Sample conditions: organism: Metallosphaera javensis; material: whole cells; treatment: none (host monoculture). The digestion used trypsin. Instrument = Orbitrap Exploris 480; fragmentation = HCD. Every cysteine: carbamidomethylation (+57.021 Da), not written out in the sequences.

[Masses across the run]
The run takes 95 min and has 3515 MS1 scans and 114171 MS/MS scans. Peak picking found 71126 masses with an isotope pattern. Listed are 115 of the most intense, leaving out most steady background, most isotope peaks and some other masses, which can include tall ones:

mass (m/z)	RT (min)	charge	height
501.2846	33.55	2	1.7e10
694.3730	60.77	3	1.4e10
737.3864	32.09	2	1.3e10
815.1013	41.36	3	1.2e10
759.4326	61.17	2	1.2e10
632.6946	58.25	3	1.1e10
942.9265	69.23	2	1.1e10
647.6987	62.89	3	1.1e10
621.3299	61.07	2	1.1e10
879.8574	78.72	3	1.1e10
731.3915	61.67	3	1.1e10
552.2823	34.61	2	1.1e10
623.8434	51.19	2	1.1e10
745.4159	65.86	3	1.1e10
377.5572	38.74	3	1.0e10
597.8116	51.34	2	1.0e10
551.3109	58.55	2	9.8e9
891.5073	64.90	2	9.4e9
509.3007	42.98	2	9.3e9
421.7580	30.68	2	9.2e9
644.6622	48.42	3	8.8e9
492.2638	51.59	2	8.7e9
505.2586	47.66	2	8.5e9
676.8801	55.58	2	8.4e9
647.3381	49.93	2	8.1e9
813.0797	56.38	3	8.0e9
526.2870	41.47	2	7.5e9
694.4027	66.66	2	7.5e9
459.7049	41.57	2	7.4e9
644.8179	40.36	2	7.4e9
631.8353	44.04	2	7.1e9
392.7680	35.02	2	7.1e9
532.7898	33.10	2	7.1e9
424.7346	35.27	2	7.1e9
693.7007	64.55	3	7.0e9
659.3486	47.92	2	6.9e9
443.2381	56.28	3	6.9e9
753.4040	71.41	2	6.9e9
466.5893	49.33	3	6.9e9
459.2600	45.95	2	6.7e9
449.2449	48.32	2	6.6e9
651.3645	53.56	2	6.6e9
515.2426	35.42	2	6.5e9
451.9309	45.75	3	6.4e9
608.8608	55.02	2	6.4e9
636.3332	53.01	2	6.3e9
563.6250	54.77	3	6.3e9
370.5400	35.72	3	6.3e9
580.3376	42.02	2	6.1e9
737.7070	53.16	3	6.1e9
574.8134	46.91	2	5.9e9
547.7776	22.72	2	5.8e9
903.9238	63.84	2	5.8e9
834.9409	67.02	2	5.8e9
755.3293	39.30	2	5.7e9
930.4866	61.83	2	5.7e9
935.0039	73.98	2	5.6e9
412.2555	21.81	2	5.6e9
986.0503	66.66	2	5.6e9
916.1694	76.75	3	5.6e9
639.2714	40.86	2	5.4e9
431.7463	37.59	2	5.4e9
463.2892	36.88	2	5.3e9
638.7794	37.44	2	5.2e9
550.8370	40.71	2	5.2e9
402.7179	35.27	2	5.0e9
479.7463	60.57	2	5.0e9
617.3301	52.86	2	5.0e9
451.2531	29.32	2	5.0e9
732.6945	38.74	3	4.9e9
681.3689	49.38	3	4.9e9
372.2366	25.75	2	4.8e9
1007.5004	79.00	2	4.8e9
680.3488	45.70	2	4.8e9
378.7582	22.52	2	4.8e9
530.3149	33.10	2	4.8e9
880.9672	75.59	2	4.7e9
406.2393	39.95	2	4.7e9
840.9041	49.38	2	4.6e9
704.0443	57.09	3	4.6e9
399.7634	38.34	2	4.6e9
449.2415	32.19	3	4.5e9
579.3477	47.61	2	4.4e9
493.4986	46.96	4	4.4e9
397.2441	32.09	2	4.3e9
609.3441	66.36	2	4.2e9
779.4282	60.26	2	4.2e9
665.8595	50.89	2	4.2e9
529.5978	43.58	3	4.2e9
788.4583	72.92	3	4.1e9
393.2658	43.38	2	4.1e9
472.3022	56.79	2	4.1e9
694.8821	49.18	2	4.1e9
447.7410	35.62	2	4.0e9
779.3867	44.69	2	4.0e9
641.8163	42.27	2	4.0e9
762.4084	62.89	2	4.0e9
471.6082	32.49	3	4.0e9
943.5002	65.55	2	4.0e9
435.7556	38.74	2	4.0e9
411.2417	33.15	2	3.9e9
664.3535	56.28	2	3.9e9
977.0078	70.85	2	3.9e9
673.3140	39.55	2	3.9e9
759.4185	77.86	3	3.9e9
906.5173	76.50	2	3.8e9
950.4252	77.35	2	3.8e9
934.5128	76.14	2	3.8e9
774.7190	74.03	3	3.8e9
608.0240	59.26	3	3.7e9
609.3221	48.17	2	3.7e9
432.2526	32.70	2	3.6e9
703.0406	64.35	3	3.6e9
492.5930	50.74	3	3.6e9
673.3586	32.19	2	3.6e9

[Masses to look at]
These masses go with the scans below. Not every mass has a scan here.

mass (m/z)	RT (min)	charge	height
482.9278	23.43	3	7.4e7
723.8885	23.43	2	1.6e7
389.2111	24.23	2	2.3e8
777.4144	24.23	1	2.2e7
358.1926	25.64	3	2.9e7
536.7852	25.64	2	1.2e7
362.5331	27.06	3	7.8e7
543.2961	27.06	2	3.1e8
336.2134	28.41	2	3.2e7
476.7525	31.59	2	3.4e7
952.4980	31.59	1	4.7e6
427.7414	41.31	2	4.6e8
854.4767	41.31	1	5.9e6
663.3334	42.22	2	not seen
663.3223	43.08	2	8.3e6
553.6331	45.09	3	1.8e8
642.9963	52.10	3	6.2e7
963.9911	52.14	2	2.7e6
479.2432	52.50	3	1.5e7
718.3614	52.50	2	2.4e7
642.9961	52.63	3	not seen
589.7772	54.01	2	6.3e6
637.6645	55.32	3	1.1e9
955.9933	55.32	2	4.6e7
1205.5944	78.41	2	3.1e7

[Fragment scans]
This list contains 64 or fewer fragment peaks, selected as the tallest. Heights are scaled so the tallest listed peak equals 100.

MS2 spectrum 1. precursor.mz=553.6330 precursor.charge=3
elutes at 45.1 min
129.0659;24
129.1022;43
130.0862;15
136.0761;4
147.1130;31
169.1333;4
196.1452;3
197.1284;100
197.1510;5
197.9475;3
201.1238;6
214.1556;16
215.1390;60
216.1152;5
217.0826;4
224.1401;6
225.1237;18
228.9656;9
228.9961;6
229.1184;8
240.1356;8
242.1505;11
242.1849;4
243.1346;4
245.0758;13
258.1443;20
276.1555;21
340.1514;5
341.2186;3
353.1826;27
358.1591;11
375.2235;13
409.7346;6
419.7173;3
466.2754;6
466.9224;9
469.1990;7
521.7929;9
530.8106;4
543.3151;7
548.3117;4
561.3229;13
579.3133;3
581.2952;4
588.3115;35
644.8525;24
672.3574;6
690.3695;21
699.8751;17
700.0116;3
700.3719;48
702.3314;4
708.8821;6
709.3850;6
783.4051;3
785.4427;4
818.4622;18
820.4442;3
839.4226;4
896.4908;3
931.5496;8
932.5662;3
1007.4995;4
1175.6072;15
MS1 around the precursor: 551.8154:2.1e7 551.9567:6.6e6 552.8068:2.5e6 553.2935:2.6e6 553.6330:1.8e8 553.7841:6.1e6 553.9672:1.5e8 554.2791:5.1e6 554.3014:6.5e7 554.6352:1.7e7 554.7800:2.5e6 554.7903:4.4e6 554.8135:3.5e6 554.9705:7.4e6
Interpreted peaks: -
Interpretation: unassigned

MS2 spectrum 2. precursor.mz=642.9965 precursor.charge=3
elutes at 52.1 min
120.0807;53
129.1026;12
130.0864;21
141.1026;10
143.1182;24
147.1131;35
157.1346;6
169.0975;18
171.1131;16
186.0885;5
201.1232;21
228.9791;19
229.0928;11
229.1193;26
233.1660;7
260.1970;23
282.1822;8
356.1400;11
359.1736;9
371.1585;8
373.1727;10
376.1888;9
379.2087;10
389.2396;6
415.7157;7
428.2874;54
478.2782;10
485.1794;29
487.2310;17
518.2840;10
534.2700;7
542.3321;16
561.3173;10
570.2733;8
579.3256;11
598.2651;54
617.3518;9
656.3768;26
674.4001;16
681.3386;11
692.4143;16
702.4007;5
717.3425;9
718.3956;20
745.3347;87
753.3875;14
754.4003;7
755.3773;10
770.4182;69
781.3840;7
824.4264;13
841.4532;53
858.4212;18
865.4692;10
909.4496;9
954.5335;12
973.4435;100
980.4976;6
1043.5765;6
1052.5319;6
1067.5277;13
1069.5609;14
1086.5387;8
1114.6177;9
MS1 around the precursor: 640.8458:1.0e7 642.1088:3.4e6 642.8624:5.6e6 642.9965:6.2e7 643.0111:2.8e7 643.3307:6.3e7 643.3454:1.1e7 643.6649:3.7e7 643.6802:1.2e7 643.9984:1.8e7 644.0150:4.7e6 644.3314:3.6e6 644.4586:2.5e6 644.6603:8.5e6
Interpreted peaks: 147.11 [y1 +K], 260.20 [y2 +L], 428.29 [y4 +PA], 542.33 [y5 +N], 656.38 [y6 +N], 770.42 [y7 +N], 841.45 [y8 +A], 954.53 [y9 +L], 1069.56 [y10 +D], 356.14 [b3 +M[Oxidation]AH], 485.18 [b4 +E], 598.27 [b5 +I], 745.33 [b6 +F], 373.17 [b6²⁺], 858.42 [b7 +I], 973.44 [b8 +D], 487.23 [b8²⁺], 1086.54 [b9 +L], 129.10 [y1-H2O], 130.09 [y1-NH3], 753.39 [y7-NH3], 824.43 [y8-NH3], 1052.53 [y10-NH3], 534.27 [b5-CH4SO], 681.34 [b6-CH4SO], 909.45 [b8-CH4SO], 570.27 [b10-H2O²⁺], 717.34 [a6], 141.10 [int PA-CO], 169.10 [int PA], 186.09 [int AN], 201.12 [int ID-CO], 229.09 [int NN], 229.12 [int ID], 282.18 [int PAL], 376.19 [int FID], 120.08 [immonium F]
Interpretation: M[Oxidation]AHEIFIDLANNNPALK
Probability: 0.99
Other candidates: -
Further peaks fit a co-eluting peptide: LQHVTIPASDFTVEEIK (3+), giving 379.21 [b3], 389.24 [y3], 478.28 [b4], 518.28 [y4], 579.33 [b5], 617.35 [y5], 692.41 [b6], 718.40 [y6], 865.47 [y7], 980.50 [y8], 1067.53 [y9]

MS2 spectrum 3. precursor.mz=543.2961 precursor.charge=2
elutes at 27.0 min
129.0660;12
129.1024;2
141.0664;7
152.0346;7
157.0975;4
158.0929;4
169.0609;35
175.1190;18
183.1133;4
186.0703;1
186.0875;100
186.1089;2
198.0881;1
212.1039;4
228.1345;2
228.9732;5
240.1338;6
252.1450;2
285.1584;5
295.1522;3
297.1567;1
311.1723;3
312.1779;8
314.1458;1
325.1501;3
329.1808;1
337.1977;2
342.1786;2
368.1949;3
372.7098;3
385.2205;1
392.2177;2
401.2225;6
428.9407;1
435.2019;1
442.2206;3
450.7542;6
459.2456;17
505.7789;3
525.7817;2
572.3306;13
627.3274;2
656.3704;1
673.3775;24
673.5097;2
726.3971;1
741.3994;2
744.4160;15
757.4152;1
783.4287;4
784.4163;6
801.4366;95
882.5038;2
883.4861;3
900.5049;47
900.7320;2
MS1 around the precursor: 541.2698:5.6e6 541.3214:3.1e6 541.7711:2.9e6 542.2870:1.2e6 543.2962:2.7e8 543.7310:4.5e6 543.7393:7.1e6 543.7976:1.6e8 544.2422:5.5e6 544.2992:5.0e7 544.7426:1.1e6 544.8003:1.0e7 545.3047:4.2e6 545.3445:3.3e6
Interpreted peaks: 175.12 [y1 +R], 312.18 [y2 +H], 459.25 [y3 +F], 572.33 [y4 +I], 673.38 [y5 +T], 744.42 [y6 +A], 372.71 [y6²⁺], 801.44 [y7 +G], 401.22 [y7²⁺], 900.50 [y8 +V], 450.75 [y8²⁺], 186.09 [b2 +GQ], 285.16 [b3 +V], 342.18 [b4 +G], 295.15 [y2-NH3], 442.22 [y3-NH3], 783.43 [y7-H2O], 784.42 [y7-NH3], 392.22 [y7-H2O²⁺], 883.49 [y8-NH3], 505.78 [y9-H2O²⁺], 169.06 [b2-NH3], 325.15 [b4-NH3], 158.09 [a2], 129.07 [int GA], 129.10 [int VG-CO], 157.10 [int VG], 228.13 [int QV], 329.18 [int VGAT]
Interpretation: GQVGATIFHR
Probability: 0.99
Other candidates: -

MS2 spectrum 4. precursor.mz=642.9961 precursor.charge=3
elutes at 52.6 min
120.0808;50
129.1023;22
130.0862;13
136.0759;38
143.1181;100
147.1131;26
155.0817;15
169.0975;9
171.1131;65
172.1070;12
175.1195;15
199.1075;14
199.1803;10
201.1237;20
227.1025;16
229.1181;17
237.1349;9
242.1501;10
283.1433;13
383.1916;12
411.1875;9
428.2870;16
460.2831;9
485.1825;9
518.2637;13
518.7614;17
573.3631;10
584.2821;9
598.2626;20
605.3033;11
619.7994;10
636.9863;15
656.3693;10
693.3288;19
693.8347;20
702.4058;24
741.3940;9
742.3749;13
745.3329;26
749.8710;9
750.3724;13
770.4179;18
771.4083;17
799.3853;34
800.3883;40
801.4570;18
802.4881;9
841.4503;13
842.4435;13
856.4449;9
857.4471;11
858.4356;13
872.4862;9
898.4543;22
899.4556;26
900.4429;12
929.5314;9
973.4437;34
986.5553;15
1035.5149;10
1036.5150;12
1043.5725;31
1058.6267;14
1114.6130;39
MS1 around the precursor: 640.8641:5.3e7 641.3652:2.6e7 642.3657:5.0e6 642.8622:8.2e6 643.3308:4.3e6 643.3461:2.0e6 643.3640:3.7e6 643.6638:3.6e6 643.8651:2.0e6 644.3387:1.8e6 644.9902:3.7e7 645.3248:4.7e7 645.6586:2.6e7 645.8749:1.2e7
The same precursor as scan 2. Recurring here: scan 2's b5, b6, b8, y1, y4, y6, y7 and y8.
Interpreted peaks: 147.11 [y1 +K], 428.29 [y4 +PAL], 656.37 [y6 +NN], 770.42 [y7 +N], 841.45 [y8 +A], 485.18 [b4], 598.26 [b5 +I], 745.33 [b6 +F], 973.44 [b8 +ID], 693.33 [b12²⁺], 129.10 [y1-H2O], 130.09 [y1-NH3], 155.08 [b2-CH4SO], 636.99 [parent-H2O³⁺], 120.08 [immonium F], 693.83 [b12²⁺ M+1]
Interpretation: M[Oxidation]AHEIFIDLANNNPALK
Probability: 0.98
Other candidates: -
Further peaks fit a co-eluting peptide: AVAGGGAVEIEIAK (2+), giving 171.11 [b2], 242.15 [b3], 573.36 [y5], 702.41 [y6], 929.53 [y9], 986.56 [y10], 1043.57 [y11], 1114.61 [y12]

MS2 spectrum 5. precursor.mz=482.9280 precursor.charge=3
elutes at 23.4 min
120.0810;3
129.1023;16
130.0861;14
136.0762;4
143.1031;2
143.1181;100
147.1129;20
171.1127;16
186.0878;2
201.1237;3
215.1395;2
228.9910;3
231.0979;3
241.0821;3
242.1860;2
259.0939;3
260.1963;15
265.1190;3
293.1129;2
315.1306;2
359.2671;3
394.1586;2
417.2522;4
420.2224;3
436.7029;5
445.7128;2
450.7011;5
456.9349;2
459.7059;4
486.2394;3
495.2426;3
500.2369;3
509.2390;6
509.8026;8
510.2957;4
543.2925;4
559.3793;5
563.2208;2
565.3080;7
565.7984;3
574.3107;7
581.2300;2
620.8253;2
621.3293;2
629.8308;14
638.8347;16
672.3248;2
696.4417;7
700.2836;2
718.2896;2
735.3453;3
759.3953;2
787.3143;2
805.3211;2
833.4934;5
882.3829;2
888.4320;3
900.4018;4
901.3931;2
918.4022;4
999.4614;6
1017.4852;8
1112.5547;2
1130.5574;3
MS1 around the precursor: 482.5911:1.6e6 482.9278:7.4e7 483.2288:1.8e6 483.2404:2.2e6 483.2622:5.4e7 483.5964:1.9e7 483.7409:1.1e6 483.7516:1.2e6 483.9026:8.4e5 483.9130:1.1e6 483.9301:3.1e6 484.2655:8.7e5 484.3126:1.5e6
Interpreted peaks: 147.11 [y1 +K], 260.20 [y2 +L], 359.27 [y3 +V], 559.38 [y5 +SL], 696.44 [y6 +H], 833.49 [y7 +H], 417.25 [y7²⁺], 574.31 [y10²⁺ +EGQ], 638.83 [y11²⁺ +E], 171.11 [b2 +GI], 129.10 [y1-H2O], 130.09 [y1-NH3], 242.19 [y2-H2O], 565.31 [y10-H2O²⁺], 565.80 [y10-NH3²⁺], 629.83 [y11-H2O²⁺], 143.12 [a2], 186.09 [int GQ], 201.12 [int SL], 231.10 [int EE-CO], 241.08 [int EE-H2O], 259.09 [int EE], 315.13 [int EGQ]
Interpretation: GIEEGQHHSLVLK
Probability: 0.99
Other candidates: -

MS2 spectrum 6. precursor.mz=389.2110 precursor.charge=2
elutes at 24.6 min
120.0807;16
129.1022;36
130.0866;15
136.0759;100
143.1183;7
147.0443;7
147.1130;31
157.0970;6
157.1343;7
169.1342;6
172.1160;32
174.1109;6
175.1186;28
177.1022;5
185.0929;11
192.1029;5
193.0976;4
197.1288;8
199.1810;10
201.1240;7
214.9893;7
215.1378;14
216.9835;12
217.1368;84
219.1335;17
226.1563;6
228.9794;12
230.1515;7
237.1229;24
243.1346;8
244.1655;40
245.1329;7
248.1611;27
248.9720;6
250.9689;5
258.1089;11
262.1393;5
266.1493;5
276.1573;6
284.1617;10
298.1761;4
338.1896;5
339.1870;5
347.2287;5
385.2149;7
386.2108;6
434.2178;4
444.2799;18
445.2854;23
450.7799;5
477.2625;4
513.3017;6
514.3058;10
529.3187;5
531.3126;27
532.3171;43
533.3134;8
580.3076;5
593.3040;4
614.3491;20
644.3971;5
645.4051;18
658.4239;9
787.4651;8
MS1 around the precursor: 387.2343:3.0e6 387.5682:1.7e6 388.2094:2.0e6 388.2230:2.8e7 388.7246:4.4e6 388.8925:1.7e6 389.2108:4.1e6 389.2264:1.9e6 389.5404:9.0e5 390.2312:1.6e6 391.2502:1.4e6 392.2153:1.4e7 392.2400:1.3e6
Interpreted peaks: 147.11 [y1 +K], 244.17 [y2 +P], 614.35 [y6], 129.10 [y1-H2O], 130.09 [y1-NH3], 226.16 [y2-H2O], 193.10 [a2], 258.11 [int GEA], 136.08 [immonium Y]
Interpretation: YGEALPK
Probability: 0.95
Other candidates: -
Further peaks fit a co-eluting peptide: MISPVTK (2+), giving 245.13 [b2], 248.16 [y2], 347.23 [y3], 444.28 [y4], 531.31 [y5], 644.40 [y6]

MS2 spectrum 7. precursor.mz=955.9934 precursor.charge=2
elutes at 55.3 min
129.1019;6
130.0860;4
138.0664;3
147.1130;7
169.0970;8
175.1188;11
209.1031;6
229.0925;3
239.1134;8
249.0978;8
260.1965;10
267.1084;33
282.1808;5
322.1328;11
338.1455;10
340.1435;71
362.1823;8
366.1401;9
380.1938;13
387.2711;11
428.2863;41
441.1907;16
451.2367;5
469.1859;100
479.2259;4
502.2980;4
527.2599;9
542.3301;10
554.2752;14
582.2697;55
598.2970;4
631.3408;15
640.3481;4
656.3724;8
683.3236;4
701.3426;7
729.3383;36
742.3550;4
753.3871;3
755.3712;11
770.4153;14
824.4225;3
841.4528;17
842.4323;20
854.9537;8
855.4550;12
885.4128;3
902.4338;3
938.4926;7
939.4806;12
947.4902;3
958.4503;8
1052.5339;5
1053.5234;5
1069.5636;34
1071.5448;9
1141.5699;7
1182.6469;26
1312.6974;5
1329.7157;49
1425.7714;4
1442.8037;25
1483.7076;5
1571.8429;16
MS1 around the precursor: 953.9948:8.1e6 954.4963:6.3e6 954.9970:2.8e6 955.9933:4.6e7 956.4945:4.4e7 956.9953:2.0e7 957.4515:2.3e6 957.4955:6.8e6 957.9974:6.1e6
Relative to scan 4, this peptide measures about 15.99 Da lighter. The peaks in common include scan 4's y1, y4, y6, y7 and y8. Moved by the same mass: scan 4's b4 to 469.19, b5 to 582.27, b6 to 729.34.
Interpreted peaks: 147.11 [y1 +K], 260.20 [y2 +L], 428.29 [y4 +PA], 542.33 [y5 +N], 656.37 [y6 +N], 770.42 [y7 +N], 841.45 [y8 +A], 1069.56 [y10 +DL], 1182.65 [y11 +I], 1329.72 [y12 +F], 1442.80 [y13 +I], 1571.84 [y14 +E], 854.95 [y15²⁺ +H], 340.14 [b3 +MAH], 469.19 [b4 +E], 582.27 [b5 +I], 729.34 [b6 +F], 479.23 [b8²⁺ +ID], 1141.57 [b10 +LA], 1483.71 [b13 +NNN], 742.36 [b13²⁺], 129.10 [y1-H2O], 130.09 [y1-NH3], 753.39 [y7-NH3], 1312.70 [y12-NH3], 1425.77 [y13-NH3], 322.13 [b3-H2O], 441.19 [a4], 554.28 [a5], 701.34 [a6], 169.10 [int PA], 209.10 [int AH], 229.09 [int NN], 239.11 [int HE-CO], 249.10 [int HE-H2O], 267.11 [int HE], 282.18 [int PAL], 338.15 [int AHE], 362.18 [int HEI-H2O], 380.19 [int HEI], 527.26 [int HEIF], 855.46 [y15²⁺ M+1]
Interpretation: MAHEIFIDLANNNPALK
Probability: 0.99
Other candidates: -

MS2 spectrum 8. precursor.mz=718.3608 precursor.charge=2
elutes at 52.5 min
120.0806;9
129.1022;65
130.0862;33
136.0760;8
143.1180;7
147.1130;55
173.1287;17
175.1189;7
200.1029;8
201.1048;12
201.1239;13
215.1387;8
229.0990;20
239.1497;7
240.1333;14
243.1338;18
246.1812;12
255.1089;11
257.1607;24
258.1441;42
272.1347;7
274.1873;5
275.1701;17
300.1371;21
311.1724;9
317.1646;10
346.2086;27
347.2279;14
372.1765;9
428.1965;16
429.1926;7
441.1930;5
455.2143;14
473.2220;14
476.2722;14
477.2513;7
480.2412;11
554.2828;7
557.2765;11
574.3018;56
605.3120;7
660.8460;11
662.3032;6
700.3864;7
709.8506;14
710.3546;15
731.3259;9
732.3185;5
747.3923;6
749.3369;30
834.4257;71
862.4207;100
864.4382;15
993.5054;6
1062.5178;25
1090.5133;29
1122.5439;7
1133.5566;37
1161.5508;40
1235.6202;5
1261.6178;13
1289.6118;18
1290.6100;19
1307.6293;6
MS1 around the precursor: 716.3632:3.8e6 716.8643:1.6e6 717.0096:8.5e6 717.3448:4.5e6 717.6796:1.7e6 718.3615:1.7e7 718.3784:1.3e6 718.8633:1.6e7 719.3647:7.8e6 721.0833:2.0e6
Interpreted peaks: 147.11 [y1 +K], 275.17 [y2 +Q], 346.21 [y3 +A], 477.25 [y4 +M], 574.30 [y5 +P], 660.85 [y11²⁺], 272.13 [b2 +DR], 662.30 [b5 +WGF], 749.34 [b6 +S], 862.42 [b7 +I], 480.24 [b8²⁺ +P], 1090.51 [b9 +M], 1161.55 [b10 +A], 1289.61 [b11 +Q], 129.10 [y1-H2O], 130.09 [y1-NH3], 257.16 [y2-H2O], 258.14 [y2-NH3], 557.28 [y5-NH3], 255.11 [b2-NH3], 441.19 [b3-NH3], 731.33 [b6-H2O], 834.43 [a7], 1062.52 [a9], 1133.56 [a10], 1261.62 [a11], 709.85 [parent-NH3²⁺], 173.13 [int SI-CO], 200.10 [int AQ], 201.10 [int PM-CO], 201.12 [int SI], 229.10 [int PM], 300.14 [int PMA], 428.20 [int PMAQ], 120.08 [immonium F], 710.35 [parent-NH3²⁺ M+1], 1290.61 [b11 M+1]
Interpretation: DRWGFSIPMAQK
Probability: 0.99
Other candidates: -

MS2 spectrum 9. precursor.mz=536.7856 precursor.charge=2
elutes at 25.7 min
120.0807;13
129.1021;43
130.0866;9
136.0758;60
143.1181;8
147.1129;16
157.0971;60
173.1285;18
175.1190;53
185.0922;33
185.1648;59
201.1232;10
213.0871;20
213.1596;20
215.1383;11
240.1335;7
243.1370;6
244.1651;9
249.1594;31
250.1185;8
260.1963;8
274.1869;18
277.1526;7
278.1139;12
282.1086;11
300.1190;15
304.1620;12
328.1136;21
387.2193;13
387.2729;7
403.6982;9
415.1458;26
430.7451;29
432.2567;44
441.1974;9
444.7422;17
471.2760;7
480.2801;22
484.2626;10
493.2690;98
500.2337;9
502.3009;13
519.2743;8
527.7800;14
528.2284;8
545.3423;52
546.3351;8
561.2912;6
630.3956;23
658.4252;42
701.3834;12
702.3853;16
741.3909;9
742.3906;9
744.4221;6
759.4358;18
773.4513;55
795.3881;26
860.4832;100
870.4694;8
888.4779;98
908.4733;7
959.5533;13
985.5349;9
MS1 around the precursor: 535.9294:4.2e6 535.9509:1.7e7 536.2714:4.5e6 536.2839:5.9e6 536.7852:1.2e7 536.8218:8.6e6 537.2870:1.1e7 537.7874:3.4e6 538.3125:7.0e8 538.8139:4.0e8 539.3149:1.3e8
Interpreted peaks: 175.12 [y1 +R], 304.16 [y2 +E], 432.26 [y3 +K], 545.34 [y4 +I], 658.43 [y5 +L], 773.45 [y6 +D], 888.48 [y7 +D], 444.74 [y7²⁺], 985.53 [y8 +P], 493.27 [y8²⁺], 185.09 [b2 +SP], 300.12 [b3 +D], 415.15 [b4 +D], 528.23 [b5 +L], 870.47 [y7-H2O], 484.26 [y8-H2O²⁺], 282.11 [b3-H2O], 157.10 [a2], 500.23 [a5], 527.78 [parent-H2O²⁺], 213.09 [int PD], 328.11 [int PDD], 441.20 [int PDDL]
Interpretation: SPDDLIKER
Probability: 0.99
Other candidates: -

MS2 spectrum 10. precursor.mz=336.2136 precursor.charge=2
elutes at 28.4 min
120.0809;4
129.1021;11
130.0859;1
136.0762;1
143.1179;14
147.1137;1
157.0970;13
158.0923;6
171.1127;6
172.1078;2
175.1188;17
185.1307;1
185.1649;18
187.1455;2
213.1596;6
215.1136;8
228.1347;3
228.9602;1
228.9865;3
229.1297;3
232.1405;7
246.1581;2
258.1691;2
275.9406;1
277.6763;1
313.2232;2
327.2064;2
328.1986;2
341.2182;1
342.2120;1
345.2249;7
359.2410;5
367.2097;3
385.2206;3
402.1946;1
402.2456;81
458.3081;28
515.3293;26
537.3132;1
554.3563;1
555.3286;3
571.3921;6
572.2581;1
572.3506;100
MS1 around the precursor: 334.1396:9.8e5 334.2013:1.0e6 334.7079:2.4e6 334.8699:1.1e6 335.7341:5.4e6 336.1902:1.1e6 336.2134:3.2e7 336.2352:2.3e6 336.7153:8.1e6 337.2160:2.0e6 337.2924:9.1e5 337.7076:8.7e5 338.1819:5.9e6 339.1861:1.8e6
Interpreted peaks: 175.12 [y1 +R], 246.16 [y2 +A], 345.22 [y3 +V], 515.33 [y5 +AV], 258.17 [y5²⁺], 572.35 [y6 +G], 157.10 [b2 +VG], 228.13 [b3 +A], 327.21 [b4 +V], 158.09 [y1-NH3], 229.13 [y2-NH3], 328.20 [y3-NH3], 555.33 [y6-NH3], 129.10 [a2], 143.12 [int AV-CO], 171.11 [int AV], 341.22 [int AVVA]
Interpretation: VGAVVAR
Probability: 0.90
Other candidates: -

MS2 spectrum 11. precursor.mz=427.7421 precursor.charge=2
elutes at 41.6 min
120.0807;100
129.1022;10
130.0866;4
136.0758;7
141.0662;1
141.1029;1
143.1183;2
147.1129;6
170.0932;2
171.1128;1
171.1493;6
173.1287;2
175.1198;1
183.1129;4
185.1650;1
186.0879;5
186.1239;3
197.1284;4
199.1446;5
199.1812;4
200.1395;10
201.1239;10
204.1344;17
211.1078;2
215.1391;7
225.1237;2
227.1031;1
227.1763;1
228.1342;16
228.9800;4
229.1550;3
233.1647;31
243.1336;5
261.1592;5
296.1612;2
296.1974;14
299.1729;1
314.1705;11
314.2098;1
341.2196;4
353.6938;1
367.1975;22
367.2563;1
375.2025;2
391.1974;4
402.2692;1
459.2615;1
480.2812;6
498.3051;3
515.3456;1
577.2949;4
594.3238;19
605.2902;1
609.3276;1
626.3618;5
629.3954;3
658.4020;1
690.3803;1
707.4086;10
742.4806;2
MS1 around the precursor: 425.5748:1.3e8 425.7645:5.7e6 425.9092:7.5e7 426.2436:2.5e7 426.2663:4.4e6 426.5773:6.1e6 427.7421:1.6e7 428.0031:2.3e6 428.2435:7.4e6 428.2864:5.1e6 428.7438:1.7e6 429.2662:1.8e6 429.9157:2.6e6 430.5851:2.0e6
Interpreted peaks: 147.11 [y1 +K], 204.13 [y2 +G], 367.20 [y3 +Y], 480.28 [y4 +L], 594.32 [y5 +N], 707.41 [y6 +L], 261.16 [b2 +FL], 375.20 [b3 +N], 129.10 [y1-H2O], 130.09 [y1-NH3], 186.12 [y2-H2O], 577.29 [y5-NH3], 690.38 [y6-NH3], 233.16 [a2], 200.14 [int LN-CO], 228.13 [int LN], 341.22 [int LNL], 391.20 [int NLY], 120.08 [immonium F], 136.08 [immonium Y]
Interpretation: FLNLYGK
Probability: 0.99
Other candidates: -

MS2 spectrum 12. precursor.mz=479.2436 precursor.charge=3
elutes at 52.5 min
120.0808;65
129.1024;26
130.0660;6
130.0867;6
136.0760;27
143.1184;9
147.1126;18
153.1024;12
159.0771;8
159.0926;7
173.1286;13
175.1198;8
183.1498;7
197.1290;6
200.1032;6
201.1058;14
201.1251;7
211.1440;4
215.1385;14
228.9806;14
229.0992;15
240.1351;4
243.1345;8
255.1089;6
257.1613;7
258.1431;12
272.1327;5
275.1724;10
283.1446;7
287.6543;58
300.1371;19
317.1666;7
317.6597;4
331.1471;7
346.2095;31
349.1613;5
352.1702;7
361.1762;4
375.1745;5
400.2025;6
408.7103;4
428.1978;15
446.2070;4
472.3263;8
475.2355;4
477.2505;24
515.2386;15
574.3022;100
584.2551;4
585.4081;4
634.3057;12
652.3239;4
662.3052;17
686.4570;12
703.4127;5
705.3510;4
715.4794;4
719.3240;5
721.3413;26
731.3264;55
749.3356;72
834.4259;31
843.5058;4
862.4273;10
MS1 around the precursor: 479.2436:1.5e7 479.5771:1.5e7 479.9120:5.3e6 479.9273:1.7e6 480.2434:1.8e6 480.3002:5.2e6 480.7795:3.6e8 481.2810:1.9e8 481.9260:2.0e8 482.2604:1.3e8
Same neutral mass as scan 8, at another charge and at about the same time. The peaks in common include scan 8's b5, b6, b7, y1, y2, y3, y4 and y5.
Interpreted peaks: 147.11 [y1 +K], 275.17 [y2 +Q], 346.21 [y3 +A], 477.25 [y4 +M], 574.30 [y5 +P], 287.65 [y5²⁺], 272.13 [b2 +DR], 515.24 [b4 +WG], 662.31 [b5 +F], 749.34 [b6 +S], 375.17 [b6²⁺], 862.43 [b7 +I], 129.10 [y1-H2O], 130.09 [y1-NH3], 257.16 [y2-H2O], 258.14 [y2-NH3], 652.32 [y11-NH3²⁺], 255.11 [b2-NH3], 731.33 [b6-H2O], 721.34 [a6], 834.43 [a7], 173.13 [int SI-CO], 183.15 [int IP-CO], 200.10 [int AQ], 201.11 [int PM-CO], 201.13 [int SI], 211.14 [int IP], 229.10 [int PM], 300.14 [int PMA], 428.20 [int PMAQ], 120.08 [immonium F], 159.09 [immonium W]
Interpretation: DRWGFSIPMAQK
Probability: 0.99
Other candidates: -

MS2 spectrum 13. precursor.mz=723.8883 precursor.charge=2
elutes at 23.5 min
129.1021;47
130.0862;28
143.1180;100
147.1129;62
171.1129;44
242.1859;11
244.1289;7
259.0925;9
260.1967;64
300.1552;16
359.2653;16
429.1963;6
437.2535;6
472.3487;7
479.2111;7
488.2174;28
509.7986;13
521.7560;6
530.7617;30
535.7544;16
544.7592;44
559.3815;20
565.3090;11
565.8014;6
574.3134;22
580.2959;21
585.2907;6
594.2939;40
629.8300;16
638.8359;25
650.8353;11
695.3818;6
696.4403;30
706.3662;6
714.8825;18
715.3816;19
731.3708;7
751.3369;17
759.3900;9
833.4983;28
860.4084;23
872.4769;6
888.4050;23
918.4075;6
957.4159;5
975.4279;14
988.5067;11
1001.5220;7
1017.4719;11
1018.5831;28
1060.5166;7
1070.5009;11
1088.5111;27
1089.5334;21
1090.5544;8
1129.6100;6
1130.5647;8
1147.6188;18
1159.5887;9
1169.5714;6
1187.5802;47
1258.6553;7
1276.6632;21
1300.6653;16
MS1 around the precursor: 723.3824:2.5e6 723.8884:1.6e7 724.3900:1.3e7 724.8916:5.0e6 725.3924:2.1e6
Same neutral mass as scan 5, in a different charge state and at about the same time. Shared peaks include scan 5's y1, y2, y3, y5, y6, y7, y10²⁺ and y11²⁺.
Interpreted peaks: 147.11 [y1 +K], 260.20 [y2 +L], 359.27 [y3 +V], 472.35 [y4 +L], 559.38 [y5 +S], 696.44 [y6 +H], 833.50 [y7 +H], 1018.58 [y9 +GQ], 509.80 [y9²⁺], 1147.62 [y10 +E], 574.31 [y10²⁺], 1276.66 [y11 +E], 638.84 [y11²⁺], 695.38 [y12²⁺ +I], 171.11 [b2 +GI], 300.16 [b3 +E], 429.20 [b4 +E], 751.34 [b7 +GQH], 975.43 [b9 +HS], 488.22 [b9²⁺], 1088.51 [b10 +L], 544.76 [b10²⁺], 1187.58 [b11 +V], 594.29 [b11²⁺], 1300.67 [b12 +L], 650.84 [b12²⁺], 129.10 [y1-H2O], 130.09 [y1-NH3], 242.19 [y2-H2O], 1129.61 [y10-H2O], 565.31 [y10-H2O²⁺], 565.80 [y10-NH3²⁺], 1258.66 [y11-H2O], 629.83 [y11-H2O²⁺], 957.42 [b9-H2O], 479.21 [b9-H2O²⁺], 1070.50 [b10-H2O], 535.75 [b10-H2O²⁺], 1169.57 [b11-H2O], 585.29 [b11-H2O²⁺], 143.12 [a2], 1060.52 [a10], 1159.59 [a11], 714.88 [parent-H2O²⁺], 715.38 [parent-NH3²⁺], 259.09 [int EE], 437.25 [int HSLV]
Interpretation: GIEEGQHHSLVLK
Probability: 0.99
Other candidates: -

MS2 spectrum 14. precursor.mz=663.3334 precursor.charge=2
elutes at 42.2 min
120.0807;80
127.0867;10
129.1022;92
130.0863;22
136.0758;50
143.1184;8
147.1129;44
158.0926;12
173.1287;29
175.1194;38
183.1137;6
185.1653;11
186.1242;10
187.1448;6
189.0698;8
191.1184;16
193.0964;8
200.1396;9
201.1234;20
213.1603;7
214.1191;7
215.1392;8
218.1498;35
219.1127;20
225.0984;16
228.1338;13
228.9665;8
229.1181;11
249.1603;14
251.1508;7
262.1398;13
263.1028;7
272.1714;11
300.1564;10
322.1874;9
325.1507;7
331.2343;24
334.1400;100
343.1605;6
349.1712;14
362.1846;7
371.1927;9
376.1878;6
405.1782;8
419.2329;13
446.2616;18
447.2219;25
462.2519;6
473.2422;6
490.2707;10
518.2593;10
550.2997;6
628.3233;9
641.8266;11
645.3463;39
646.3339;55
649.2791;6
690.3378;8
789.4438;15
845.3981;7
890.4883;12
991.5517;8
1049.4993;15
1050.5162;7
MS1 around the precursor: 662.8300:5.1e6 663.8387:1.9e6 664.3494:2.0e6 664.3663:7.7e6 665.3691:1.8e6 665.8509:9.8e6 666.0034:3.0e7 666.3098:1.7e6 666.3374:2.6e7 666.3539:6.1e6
Interpreted peaks: 147.11 [y1 +K], 262.14 [y2 +D], 349.17 [y3 +S], 462.25 [y4 +I], 225.10 [b2 +HS], 649.28 [b5 +YFN], 129.10 [y1-H2O], 130.09 [y1-NH3], 845.40 [b7-H2O], 120.08 [immonium F], 136.08 [immonium Y]
Interpretation: HSYFNLTISDK via the M+1 peak
Probability: 0.85
Other candidates: -

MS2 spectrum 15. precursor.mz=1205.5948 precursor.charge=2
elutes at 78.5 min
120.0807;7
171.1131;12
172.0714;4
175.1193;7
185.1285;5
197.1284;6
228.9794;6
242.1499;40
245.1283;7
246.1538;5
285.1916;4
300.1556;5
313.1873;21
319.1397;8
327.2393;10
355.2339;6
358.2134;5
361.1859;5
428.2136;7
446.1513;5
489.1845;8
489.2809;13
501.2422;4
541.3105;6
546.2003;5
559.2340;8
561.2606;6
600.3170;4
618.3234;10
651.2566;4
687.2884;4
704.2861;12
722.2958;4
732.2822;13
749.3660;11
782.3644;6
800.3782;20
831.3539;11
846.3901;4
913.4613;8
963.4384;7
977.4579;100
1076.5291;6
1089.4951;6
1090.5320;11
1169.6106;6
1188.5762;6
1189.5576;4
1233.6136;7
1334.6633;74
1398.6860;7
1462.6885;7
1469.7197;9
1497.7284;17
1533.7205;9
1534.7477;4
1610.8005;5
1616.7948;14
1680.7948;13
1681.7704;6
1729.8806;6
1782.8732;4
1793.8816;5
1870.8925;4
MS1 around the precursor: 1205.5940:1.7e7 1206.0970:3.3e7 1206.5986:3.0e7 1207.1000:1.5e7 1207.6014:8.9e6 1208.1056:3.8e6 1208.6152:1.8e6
Interpreted peaks: 489.28 [y4], 618.32 [y5 +E], 749.37 [y6 +M], 977.46 [y8 +PM], 1090.53 [y9 +I], 1334.66 [y11 +PF], 1497.73 [y12 +Y], 1610.80 [y13 +L], 1782.87 [y15 +GD], 171.11 [b2 +IG], 242.15 [b3 +A], 355.23 [b4 +L], 800.38 [b9], 913.46 [b10 +L], 1076.53 [b11 +Y], 600.32 [y5-H2O], 782.36 [b9-H2O], 327.24 [a4], 185.13 [int AL], 245.13 [int PF], 300.16 [int LAD], 313.19 [int GALA], 358.21 [int PFI], 489.18 [int PMME], 732.28 [int PMMEGW], 120.08 [immonium F]
Interpretation: IGALADSGDLYPFIPMMEGWVK
Probability: 0.99
Other candidates: -

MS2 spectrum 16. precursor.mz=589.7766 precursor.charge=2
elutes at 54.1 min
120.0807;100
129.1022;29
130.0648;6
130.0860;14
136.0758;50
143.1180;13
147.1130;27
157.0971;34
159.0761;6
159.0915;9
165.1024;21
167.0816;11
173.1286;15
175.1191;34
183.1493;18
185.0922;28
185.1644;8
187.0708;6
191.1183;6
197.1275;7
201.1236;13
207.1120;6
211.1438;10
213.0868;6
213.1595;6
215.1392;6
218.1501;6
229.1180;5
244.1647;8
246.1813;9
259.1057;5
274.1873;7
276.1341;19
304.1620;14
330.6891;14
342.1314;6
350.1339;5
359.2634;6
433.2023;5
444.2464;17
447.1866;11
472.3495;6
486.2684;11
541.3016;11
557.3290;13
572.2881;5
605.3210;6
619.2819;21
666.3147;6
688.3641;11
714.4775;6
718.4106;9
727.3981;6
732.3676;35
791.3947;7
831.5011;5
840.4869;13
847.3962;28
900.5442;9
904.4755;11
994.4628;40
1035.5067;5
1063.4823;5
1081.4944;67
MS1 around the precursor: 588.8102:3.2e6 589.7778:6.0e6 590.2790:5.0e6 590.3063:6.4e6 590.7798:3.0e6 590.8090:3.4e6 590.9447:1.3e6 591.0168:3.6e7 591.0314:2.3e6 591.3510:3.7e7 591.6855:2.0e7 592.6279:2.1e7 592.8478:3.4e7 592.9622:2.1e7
Interpreted peaks: 175.12 [y1 +R], 304.16 [y2 +E], 433.20 [y3 +E], 619.28 [y4 +W], 732.37 [y5 +L], 847.40 [y6 +D], 994.46 [y7 +F], 1081.49 [y8 +S], 185.09 [b2 +PS], 447.19 [b4 +FD], 1063.48 [y8-H2O], 167.08 [b2-H2O], 157.10 [a2], 201.12 [int DL-CO], 229.12 [int DL], 350.13 [int SFD], 120.08 [immonium F], 159.09 [immonium W]
Interpretation: PSFDLWEER
Probability: 0.99
Other candidates: -

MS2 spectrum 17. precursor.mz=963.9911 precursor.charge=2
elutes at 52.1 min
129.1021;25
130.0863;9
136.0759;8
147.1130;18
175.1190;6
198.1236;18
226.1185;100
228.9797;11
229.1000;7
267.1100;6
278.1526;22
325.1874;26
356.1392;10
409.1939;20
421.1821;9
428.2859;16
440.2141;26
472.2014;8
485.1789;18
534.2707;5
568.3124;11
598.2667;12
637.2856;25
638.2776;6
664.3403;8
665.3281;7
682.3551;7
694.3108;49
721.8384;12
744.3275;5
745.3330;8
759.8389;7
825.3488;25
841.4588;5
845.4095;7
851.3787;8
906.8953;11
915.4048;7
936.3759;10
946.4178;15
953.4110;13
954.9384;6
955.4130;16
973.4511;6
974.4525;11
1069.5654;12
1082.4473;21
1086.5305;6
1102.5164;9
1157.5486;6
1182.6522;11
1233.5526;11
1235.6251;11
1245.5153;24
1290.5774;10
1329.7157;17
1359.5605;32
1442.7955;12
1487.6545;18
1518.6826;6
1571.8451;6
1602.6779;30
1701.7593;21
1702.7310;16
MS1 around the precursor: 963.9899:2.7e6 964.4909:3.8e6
The same neutral mass as scan 2, at another charge and at about the same time. The peaks in common include that scan's b5, b6, b8, b9, y1, y4, y8 and y10.
Interpreted peaks: 147.11 [y1 +K], 428.29 [y4 +PAL], 841.46 [y8], 1069.57 [y10 +DL], 1182.65 [y11 +I], 1329.72 [y12 +F], 1442.80 [y13 +I], 1571.85 [y14 +E], 356.14 [b3 +M[Oxidation]AH], 485.18 [b4 +E], 598.27 [b5 +I], 745.33 [b6 +F], 973.45 [b8 +ID], 1086.53 [b9 +L], 129.10 [y1-H2O], 130.09 [y1-NH3], 421.18 [b4-CH4SO], 534.27 [b5-CH4SO]
Interpretation: M[Oxidation]AHEIFIDLANNNPALK
Probability: 0.99
Other candidates: -

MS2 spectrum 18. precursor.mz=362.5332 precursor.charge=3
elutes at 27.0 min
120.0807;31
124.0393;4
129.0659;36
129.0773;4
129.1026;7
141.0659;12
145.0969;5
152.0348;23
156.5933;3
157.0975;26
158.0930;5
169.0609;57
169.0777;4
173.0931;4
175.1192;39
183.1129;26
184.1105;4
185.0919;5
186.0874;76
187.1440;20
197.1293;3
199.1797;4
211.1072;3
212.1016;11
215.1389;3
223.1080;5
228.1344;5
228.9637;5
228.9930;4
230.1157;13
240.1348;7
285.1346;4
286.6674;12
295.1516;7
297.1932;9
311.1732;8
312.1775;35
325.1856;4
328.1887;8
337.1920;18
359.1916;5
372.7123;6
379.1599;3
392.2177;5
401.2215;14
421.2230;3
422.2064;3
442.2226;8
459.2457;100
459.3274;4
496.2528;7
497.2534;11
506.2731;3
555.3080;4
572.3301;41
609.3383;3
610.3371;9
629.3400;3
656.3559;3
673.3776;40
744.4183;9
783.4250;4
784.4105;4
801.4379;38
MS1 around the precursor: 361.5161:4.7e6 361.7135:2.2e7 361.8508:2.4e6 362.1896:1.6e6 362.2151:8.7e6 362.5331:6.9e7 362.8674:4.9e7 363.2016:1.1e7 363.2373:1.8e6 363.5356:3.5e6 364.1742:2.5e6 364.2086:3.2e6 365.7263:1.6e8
The same neutral mass as scan 3, in a different charge state and at about the same time. The peaks in common include scan 3's y2, y3, y4, y5, y6, y6²⁺, y7 and y7²⁺.
Interpreted peaks: 175.12 [y1 +R], 312.18 [y2 +H], 156.59 [y2²⁺], 459.25 [y3 +F], 572.33 [y4 +I], 286.67 [y4²⁺], 673.38 [y5 +T], 337.19 [y5²⁺], 744.42 [y6 +A], 372.71 [y6²⁺], 801.44 [y7 +G], 401.22 [y7²⁺], 186.09 [b2 +GQ], 295.15 [y2-NH3], 442.22 [y3-NH3], 555.31 [y4-NH3], 656.36 [y5-NH3], 328.19 [y5-H2O²⁺], 783.43 [y7-H2O], 784.41 [y7-NH3], 392.22 [y7-H2O²⁺], 506.27 [y9-NH3²⁺], 169.06 [b2-NH3], 496.25 [b6-H2O], 609.34 [b7-H2O], 158.09 [a2], 129.07 [int GA], 129.10 [int VG-CO], 145.10 [int AT-CO], 157.10 [int VG], 173.09 [int AT], 187.14 [int TI-CO], 197.13 [int TI-H2O], 212.10 [int GAT-H2O], 215.14 [int TI], 228.13 [int QV], 230.12 [int GAT], 285.13 [int FH], 120.08 [immonium F]
Interpretation: GQVGATIFHR
Probability: 0.99
Other candidates: -

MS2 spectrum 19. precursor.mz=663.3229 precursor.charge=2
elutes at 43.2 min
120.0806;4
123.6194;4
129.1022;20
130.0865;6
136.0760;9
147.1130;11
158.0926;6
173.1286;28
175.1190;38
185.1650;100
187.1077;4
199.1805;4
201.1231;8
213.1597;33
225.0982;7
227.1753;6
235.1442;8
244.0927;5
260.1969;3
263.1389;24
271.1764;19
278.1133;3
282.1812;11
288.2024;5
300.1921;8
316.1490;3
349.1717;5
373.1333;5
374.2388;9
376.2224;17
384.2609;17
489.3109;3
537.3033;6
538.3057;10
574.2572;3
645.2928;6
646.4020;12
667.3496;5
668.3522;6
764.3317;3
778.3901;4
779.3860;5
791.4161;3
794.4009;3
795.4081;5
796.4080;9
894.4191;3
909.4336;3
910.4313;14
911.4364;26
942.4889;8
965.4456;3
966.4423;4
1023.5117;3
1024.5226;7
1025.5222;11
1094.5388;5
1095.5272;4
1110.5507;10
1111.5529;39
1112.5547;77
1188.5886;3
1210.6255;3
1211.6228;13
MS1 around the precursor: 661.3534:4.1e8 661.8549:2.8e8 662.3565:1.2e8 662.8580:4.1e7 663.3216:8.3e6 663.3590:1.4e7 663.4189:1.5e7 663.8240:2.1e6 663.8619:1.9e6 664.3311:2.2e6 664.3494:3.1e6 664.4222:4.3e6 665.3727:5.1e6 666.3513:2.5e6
Interpreted peaks: 147.11 [y1 +K], 349.17 [y3 +SD], 791.42 [y7], 1188.59 [y10 +SYF], 225.10 [b2 +HS], 129.10 [y1-H2O], 130.09 [y1-NH3], 120.08 [immonium F], 136.08 [immonium Y]
Interpretation: HSYFN[Deamidated]LTISDK
Probability: 0.45
Other candidates: -

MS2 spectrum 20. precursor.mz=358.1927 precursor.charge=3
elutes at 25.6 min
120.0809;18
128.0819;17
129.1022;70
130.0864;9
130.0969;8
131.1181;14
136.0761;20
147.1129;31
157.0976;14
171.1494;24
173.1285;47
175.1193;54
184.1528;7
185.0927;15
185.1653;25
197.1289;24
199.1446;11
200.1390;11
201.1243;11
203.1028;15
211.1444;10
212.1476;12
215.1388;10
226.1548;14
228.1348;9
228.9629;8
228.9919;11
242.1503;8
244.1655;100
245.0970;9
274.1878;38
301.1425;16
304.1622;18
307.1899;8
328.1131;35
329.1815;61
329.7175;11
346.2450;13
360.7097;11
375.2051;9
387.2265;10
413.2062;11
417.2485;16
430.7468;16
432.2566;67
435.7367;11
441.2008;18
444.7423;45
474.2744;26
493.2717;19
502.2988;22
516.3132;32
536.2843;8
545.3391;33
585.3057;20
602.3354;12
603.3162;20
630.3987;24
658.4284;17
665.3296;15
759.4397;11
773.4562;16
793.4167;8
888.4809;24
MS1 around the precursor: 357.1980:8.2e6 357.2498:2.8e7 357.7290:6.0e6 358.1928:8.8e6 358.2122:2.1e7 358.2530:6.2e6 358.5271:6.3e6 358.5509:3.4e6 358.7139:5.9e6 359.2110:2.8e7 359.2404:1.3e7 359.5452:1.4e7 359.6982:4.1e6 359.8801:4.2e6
The same neutral mass as scan 9, at another charge and at about the same time. Recurring here: that scan's y2, y3, y4, y5, y6, y7, y7²⁺ and y8²⁺.
Interpreted peaks: 175.12 [y1 +R], 304.16 [y2 +E], 432.26 [y3 +K], 545.34 [y4 +I], 658.43 [y5 +L], 329.72 [y5²⁺], 773.46 [y6 +D], 387.23 [y6²⁺], 888.48 [y7 +D], 444.74 [y7²⁺], 493.27 [y8²⁺ +P], 329.18 [y8³⁺], 185.09 [b2 +SP], 435.74 [y7-H2O²⁺], 157.10 [a2], 328.11 [int PDD], 441.20 [int PDDL]
Interpretation: SPDDLIKER
Probability: 0.99
Other candidates: -

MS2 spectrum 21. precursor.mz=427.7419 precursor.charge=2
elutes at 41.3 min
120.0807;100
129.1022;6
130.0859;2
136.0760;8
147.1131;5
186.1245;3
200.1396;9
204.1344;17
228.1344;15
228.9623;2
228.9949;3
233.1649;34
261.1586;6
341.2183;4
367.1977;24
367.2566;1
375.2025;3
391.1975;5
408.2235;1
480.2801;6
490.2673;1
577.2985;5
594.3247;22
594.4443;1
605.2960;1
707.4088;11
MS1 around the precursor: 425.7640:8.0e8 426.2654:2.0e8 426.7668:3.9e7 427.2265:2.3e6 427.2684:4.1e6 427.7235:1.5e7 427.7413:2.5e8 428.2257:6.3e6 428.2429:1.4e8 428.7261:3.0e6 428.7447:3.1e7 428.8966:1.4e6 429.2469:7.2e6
The same precursor as scan 11 and at about the same time. The peaks in common include that scan's b2, b3, y1, y2, y3, y4, y5 and y6.
Interpreted peaks: 147.11 [y1 +K], 204.13 [y2 +G], 367.20 [y3 +Y], 480.28 [y4 +L], 594.32 [y5 +N], 707.41 [y6 +L], 261.16 [b2 +FL], 375.20 [b3 +N], 129.10 [y1-H2O], 130.09 [y1-NH3], 186.12 [y2-H2O], 577.30 [y5-NH3], 233.16 [a2], 200.14 [int LN-CO], 228.13 [int LN], 341.22 [int LNL], 391.20 [int NLY], 120.08 [immonium F], 136.08 [immonium Y]
Interpretation: FLNLYGK
Probability: 0.99
Other candidates: -

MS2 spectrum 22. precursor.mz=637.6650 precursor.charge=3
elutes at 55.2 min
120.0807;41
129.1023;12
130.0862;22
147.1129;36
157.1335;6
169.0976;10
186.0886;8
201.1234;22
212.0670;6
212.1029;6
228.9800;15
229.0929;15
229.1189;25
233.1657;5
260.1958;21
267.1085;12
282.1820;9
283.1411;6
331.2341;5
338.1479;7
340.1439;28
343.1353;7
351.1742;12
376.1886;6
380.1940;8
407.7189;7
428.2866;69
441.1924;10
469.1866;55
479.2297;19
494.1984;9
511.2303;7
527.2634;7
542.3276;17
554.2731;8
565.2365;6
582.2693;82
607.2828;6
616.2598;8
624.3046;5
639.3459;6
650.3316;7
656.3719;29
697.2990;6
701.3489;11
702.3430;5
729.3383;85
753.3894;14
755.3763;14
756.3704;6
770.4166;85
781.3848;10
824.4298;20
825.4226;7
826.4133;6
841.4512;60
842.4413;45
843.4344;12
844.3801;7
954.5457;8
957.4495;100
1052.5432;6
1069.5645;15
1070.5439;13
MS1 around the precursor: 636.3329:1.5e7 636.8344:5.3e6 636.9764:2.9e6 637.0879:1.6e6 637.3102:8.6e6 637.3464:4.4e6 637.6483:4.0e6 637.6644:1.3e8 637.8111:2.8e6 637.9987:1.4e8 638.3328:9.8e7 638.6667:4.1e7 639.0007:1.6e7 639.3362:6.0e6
The same neutral mass as scan 7, at another charge and at about the same time. The peaks in common include that scan's y1, y2, y4, y5, y6, y7, y8 and y10.
Interpreted peaks: 147.11 [y1 +K], 260.20 [y2 +L], 331.23 [y3 +A], 428.29 [y4 +P], 542.33 [y5 +N], 656.37 [y6 +N], 770.42 [y7 +N], 841.45 [y8 +A], 954.55 [y9 +L], 1069.56 [y10 +D], 340.14 [b3 +MAH], 469.19 [b4 +E], 582.27 [b5 +I], 729.34 [b6 +F], 957.45 [b8 +ID], 479.23 [b8²⁺], 1070.54 [b9 +L], 129.10 [y1-H2O], 130.09 [y1-NH3], 639.35 [y6-NH3], 753.39 [y7-NH3], 824.43 [y8-NH3], 441.19 [a4], 554.27 [a5], 701.35 [a6], 169.10 [int PA], 186.09 [int AN], 201.12 [int ID-CO], 212.10 [int NP], 229.09 [int NN], 229.12 [int ID], 267.11 [int HE], 282.18 [int PAL], 283.14 [int NPA], 338.15 [int AHE], 343.14 [int NNN], 376.19 [int FID], 380.19 [int HEI], 527.26 [int HEIF], 120.08 [immonium F]
Interpretation: MAHEIFIDLANNNPALK
Probability: 0.99
Other candidates: -

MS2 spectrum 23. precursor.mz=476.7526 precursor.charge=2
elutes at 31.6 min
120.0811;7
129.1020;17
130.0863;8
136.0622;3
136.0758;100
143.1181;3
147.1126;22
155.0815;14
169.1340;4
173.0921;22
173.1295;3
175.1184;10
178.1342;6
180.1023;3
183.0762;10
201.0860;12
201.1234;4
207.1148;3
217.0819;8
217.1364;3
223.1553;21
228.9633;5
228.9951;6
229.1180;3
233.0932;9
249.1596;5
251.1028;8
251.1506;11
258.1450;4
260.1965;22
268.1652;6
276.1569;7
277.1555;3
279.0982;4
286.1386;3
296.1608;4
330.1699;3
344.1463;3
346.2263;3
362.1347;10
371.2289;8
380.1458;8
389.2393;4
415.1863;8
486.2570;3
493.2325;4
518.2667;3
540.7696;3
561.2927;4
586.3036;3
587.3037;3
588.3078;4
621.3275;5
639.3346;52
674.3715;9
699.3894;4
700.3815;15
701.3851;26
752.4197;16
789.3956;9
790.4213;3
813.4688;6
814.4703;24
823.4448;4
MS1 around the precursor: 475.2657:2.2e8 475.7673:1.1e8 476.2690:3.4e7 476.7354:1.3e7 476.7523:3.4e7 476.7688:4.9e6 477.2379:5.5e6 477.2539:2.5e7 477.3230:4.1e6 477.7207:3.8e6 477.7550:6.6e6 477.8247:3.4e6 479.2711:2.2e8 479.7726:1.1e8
Interpreted peaks: 147.11 [y1 +K], 260.20 [y2 +I], 389.24 [y3 +E], 639.33 [y5 +YS], 752.42 [y6 +I], 201.09 [b2 +EA], 129.10 [y1-H2O], 130.09 [y1-NH3], 371.23 [y3-H2O], 621.33 [y5-H2O], 183.08 [b2-H2O], 296.16 [b3-H2O], 173.09 [a2], 217.08 [int SE], 233.09 [int YS-H2O], 249.16 [int IY-CO], 251.10 [int YS], 277.16 [int IY], 362.13 [int YSE-H2O], 380.15 [int YSE], 493.23 [int IYSE], 136.08 [immonium Y]
Interpretation: EAIYSEIK
Probability: 0.95
Other candidates: -

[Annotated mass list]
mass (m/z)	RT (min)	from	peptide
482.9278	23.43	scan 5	GIEEGQHHSLVLK
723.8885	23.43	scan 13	GIEEGQHHSLVLK
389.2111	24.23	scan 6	YGEALPK
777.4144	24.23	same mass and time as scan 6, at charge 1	YGEALPK
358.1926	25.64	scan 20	SPDDLIKER
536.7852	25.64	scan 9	SPDDLIKER
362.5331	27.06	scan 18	GQVGATIFHR
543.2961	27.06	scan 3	GQVGATIFHR
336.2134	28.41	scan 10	VGAVVAR
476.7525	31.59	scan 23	EAIYSEIK
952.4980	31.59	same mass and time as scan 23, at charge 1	EAIYSEIK
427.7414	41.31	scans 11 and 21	FLNLYGK
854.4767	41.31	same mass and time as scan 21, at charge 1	FLNLYGK
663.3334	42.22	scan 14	HSYFNLTISDK via the M+1 peak
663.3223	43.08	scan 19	HSYFN[Deamidated]LTISDK (only a guess)
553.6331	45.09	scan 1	unassigned
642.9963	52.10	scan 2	M[Oxidation]AHEIFIDLANNNPALK
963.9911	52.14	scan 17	M[Oxidation]AHEIFIDLANNNPALK
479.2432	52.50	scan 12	DRWGFSIPMAQK
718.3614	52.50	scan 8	DRWGFSIPMAQK
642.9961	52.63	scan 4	M[Oxidation]AHEIFIDLANNNPALK
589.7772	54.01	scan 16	PSFDLWEER
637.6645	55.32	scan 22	MAHEIFIDLANNNPALK
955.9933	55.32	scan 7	MAHEIFIDLANNNPALK
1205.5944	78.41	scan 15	IGALADSGDLYPFIPMMEGWVK